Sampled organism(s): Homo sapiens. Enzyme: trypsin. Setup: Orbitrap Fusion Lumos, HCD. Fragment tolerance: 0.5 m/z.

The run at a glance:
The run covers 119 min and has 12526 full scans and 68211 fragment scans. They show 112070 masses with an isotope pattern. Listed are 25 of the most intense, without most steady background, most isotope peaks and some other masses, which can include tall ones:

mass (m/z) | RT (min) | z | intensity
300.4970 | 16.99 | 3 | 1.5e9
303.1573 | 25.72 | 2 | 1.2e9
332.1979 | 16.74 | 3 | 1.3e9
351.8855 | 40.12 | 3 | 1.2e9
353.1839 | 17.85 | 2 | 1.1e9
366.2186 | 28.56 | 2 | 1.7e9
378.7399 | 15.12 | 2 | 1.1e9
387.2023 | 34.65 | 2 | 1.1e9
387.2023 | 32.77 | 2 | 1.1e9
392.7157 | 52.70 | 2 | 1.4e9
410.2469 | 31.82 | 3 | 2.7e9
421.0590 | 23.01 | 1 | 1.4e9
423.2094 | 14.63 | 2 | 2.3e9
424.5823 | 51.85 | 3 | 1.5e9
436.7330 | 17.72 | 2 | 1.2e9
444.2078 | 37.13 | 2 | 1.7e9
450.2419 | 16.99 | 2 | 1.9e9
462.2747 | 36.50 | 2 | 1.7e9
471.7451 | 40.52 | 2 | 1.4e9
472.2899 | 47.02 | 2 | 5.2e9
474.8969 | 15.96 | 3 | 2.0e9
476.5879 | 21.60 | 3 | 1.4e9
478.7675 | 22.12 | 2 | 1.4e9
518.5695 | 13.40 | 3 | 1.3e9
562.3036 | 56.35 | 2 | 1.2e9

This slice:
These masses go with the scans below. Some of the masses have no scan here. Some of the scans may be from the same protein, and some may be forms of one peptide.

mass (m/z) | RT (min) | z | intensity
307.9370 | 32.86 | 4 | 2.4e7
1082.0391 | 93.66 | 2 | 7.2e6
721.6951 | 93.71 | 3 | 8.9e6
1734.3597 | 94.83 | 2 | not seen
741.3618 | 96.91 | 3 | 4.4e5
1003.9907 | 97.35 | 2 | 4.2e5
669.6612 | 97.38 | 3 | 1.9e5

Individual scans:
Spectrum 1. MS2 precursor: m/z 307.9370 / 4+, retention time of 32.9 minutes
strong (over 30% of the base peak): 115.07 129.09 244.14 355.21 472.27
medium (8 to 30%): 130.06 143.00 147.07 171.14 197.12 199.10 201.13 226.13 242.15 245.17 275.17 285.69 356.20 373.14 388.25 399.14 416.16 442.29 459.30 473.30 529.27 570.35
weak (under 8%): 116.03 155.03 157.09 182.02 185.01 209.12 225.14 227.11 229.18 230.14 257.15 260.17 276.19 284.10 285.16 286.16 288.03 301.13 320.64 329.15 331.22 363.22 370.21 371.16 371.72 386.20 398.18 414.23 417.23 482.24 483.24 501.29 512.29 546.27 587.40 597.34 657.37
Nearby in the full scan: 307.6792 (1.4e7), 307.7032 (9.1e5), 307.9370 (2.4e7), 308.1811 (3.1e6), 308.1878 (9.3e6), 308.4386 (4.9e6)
ID: KVGENEIIAKK, probability 98%
From: U6 snRNA (guanine-N(2))-methyltransferase THUMPD2 (THUMPD2, Q9BTF0)
Assignments: y1-H2O = 129.09, b2^2 = 115.07, y1 = 147.07, y2 = 275.17, b3^2 = 143.00, y4 = 459.30, b8^2 or y4-NH3 = 442.29, y9^2 = 501.29, b6 = 657.37, b3 = 285.16, b4 = 414.23

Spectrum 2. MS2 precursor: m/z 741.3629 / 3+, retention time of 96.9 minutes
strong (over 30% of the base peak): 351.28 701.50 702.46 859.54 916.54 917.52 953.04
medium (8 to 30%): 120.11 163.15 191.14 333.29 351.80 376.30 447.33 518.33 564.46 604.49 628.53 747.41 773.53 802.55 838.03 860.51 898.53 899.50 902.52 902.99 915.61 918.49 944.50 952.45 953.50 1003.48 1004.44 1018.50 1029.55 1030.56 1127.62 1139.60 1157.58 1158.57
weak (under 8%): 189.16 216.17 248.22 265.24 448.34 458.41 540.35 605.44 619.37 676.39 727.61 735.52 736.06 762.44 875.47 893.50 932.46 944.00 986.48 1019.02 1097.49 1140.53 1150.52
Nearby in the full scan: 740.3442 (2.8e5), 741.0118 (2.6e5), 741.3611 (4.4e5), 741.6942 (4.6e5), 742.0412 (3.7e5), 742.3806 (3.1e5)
ID: [Carbamyl]-FGQAATM[Oxidation]EGIGAIGGTPPAFNR, probability 90%
From: Non-POU domain-containing octamer-binding protein (NONO, Q15233)
Assignments: y9 = 916.54, y6 = 701.50, y9+i = 917.52, y6+i = 702.46, y6^2 = 351.28, y8 = 859.54, b4 = 447.33, y9-H2O = 898.53, y10 = 1029.55, y5 = 604.49, b1 = 191.14, a1 = 163.15, b3 = 376.30, y8+i = 860.51, y10+i = 1030.56, y12 = 1157.58, b5 = 518.33, Imm-F = 120.11, y7 = 802.55, y12+i = 1158.57, b9 = 952.45, precursor-H2O^3 = 735.52, b2 = 248.22, y5+i = 605.44, b6 = 619.37, b4+i = 448.34

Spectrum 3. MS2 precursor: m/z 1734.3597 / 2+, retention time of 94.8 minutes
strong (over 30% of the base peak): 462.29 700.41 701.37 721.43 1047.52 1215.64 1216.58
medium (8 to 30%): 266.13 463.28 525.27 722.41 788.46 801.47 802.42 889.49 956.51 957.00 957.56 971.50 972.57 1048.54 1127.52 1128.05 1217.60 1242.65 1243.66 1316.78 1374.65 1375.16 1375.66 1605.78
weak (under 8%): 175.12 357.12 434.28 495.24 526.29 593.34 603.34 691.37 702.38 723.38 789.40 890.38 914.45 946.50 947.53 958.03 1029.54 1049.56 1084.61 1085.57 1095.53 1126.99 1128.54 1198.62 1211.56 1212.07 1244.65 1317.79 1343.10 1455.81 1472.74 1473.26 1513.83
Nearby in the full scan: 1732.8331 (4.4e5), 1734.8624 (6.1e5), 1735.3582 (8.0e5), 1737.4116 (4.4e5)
ID: GAMPPAPVPAGTPAPPGPATMM[Oxidation]PDGTLGLTPPTTER, probability 45%; GAMPPAPVPAGTPAPPGPATM[Oxidation]MPDGTLGLTPPTTER, probability 40%
Same sequence; the site is what is uncertain.
From: Non-POU domain-containing octamer-binding protein (NONO, Q15233)
Assignments for the first candidate: y6 = 700.41, y6+i = 701.37, b14 = 1215.64, b8 = 721.43, b12 = 1047.52, y12 = 1242.65, y7 = 801.47, b12+i = 1048.54, b8+i = 722.41, y12+i = 1243.66, y9 = 971.50, y28^2 = 1374.65, b6 = 525.27, y27-H2O^2 = 1316.78, b10 = 889.49, y7+i = 802.42, y9+i = 972.57, b10+i = 890.38, y10 = 1084.61, b11 = 946.50, b14-NH3 = 1198.62, y8 = 914.45, y22^2 = 1126.99, y1 = 175.12, y10+i = 1085.57, b4 = 357.12, y5 = 603.34, b12-H2O = 1029.54

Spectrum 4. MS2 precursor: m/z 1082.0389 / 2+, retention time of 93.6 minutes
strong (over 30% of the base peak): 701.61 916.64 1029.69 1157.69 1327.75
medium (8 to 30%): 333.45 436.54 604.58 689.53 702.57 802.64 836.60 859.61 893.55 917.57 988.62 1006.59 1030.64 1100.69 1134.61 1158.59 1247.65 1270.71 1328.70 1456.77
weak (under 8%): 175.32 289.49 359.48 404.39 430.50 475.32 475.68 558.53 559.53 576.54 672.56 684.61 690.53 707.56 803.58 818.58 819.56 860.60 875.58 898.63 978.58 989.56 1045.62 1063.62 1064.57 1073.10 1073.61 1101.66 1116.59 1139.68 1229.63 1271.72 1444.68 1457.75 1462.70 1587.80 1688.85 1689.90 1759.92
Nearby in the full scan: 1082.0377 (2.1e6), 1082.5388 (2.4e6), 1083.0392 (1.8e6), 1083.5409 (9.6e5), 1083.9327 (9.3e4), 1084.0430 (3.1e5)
Compared with scan 2, the neutral mass is about 59.00 Da lighter. The peaks in common include that scan's y5, y6, y7, y8, y9, y10 and y12. Shifted by that mass: scan 2's b9 to 893.55.
ID: FGQAATMEGIGAIGGTPPAFNR, probability 99%
From: Non-POU domain-containing octamer-binding protein (NONO, Q15233)
Assignments: y6 = 701.61, y12 = 1157.69, y9 = 916.64, y14 = 1327.75, y10 = 1029.69, y12+i = 1158.59, y11 = 1100.69, y8 = 859.61, y15 = 1456.77, y6+i = 702.57, y9+i = 917.57, b3 = 333.45, b10 = 1006.59, y13 = 1270.71, y14+i = 1328.70, b12 = 1134.61, b7-H2O = 689.53, y7 = 802.64, b9 = 893.55, b8 = 836.60, y10+i = 1030.64, b13 = 1247.65, y5 = 604.58, b10-H2O = 988.62, y3 = 436.54, b6-H2O = 558.53, y16 = 1587.80, precursor-H2O^2 = 1073.10, y17 = 1688.85, b8-H2O = 818.58, b9-H2O = 875.58, y2 = 289.49, b4 = 404.39, b6 = 576.54, b11 = 1063.62, b12-H2O = 1116.59, y15+i = 1457.75, b7 = 707.56, y11+i = 1101.66, a10 = 978.58, b13-H2O = 1229.63, y6-NH3 = 684.61, b5 = 475.32, y13+i = 1271.72, y18 = 1759.92, y8+i = 860.60, y1 = 175.32, b11-H2O = 1045.62, b11+i = 1064.57, y12-H2O = 1139.68, y17+i = 1689.90, b16 = 1462.70, y9-H2O = 898.63, y7+i = 803.58

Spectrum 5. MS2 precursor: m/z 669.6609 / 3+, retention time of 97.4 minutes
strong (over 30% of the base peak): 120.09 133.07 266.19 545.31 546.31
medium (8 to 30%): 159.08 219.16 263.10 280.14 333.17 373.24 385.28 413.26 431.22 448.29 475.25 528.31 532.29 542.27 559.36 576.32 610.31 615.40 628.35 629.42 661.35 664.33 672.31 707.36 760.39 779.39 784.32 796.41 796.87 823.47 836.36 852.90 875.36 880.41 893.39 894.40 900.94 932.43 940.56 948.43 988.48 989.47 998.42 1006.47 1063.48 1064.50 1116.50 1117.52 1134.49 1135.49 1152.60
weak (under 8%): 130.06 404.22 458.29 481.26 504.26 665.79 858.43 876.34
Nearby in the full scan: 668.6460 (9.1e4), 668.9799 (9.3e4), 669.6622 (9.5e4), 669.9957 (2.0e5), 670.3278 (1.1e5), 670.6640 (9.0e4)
Relative to scan 4, the neutral mass is about 156.10 Da lighter. Recurring here: scan 4's b5, b6, b7, b8, b9, b10, b11 and b12. Shifted by that mass: that scan's y2 to 133.07 (y1 here), y3 to 280.14 (y2 here), y5 to 448.29 (y4 here), y6 to 545.31 (y5 here), y9 to 760.39 (y8 here).
ID: FGQAATMEGIGAIGGTPPAFN, probability 99%
From: Non-POU domain-containing octamer-binding protein (NONO, Q15233)
Assignments: y5 = 545.31, y1 = 133.07, Imm-F = 120.09, y5+i = 546.31, b12 = 1134.49, y2 = 280.14, b9 = 893.39, y6-H2O = 628.35, b11 = 1063.48, b15-H2O^2 = 672.31, b12+i = 1135.49, b11^2 = 532.29, b9-H2O = 875.36, b5 = 475.25, y4 = 448.29, b10-H2O = 988.48, b9+i = 894.40, b3 = 333.17, y4-NH3 = 431.22, b12-H2O = 1116.50, b10 = 1006.47, y2-NH3 = 263.10, b11+i = 1064.50, b6 = 576.32, y8 = 760.39, b8 = 836.36, b13-H2O^2 = 615.40, b7 = 707.36, b5-NH3 = 458.29, b4 = 404.22

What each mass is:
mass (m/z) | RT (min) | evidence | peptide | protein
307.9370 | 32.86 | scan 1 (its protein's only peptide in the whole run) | KVGENEIIAKK | THUMPD2 (rests on one peptide)
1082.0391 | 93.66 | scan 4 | FGQAATMEGIGAIGGTPPAFNR | NONO
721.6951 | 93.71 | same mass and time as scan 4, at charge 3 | FGQAATMEGIGAIGGTPPAFNR | NONO
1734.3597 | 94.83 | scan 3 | GAMPPAPVPAGTPAPPGPATMM[Oxidation]PDGTLGLTPPTTER (site uncertain) | NONO
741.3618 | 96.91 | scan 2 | [Carbamyl]-FGQAATM[Oxidation]EGIGAIGGTPPAFNR | NONO
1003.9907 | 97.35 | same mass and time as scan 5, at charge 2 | FGQAATMEGIGAIGGTPPAFN | NONO
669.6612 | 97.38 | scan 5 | FGQAATMEGIGAIGGTPPAFN | NONO

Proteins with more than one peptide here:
- Scans 2, 3, 4 and 5: 3 peptides of Non-POU domain-containing octamer-binding protein (NONO, Q15233). These scans cover residues 399-456 of its 471 residues.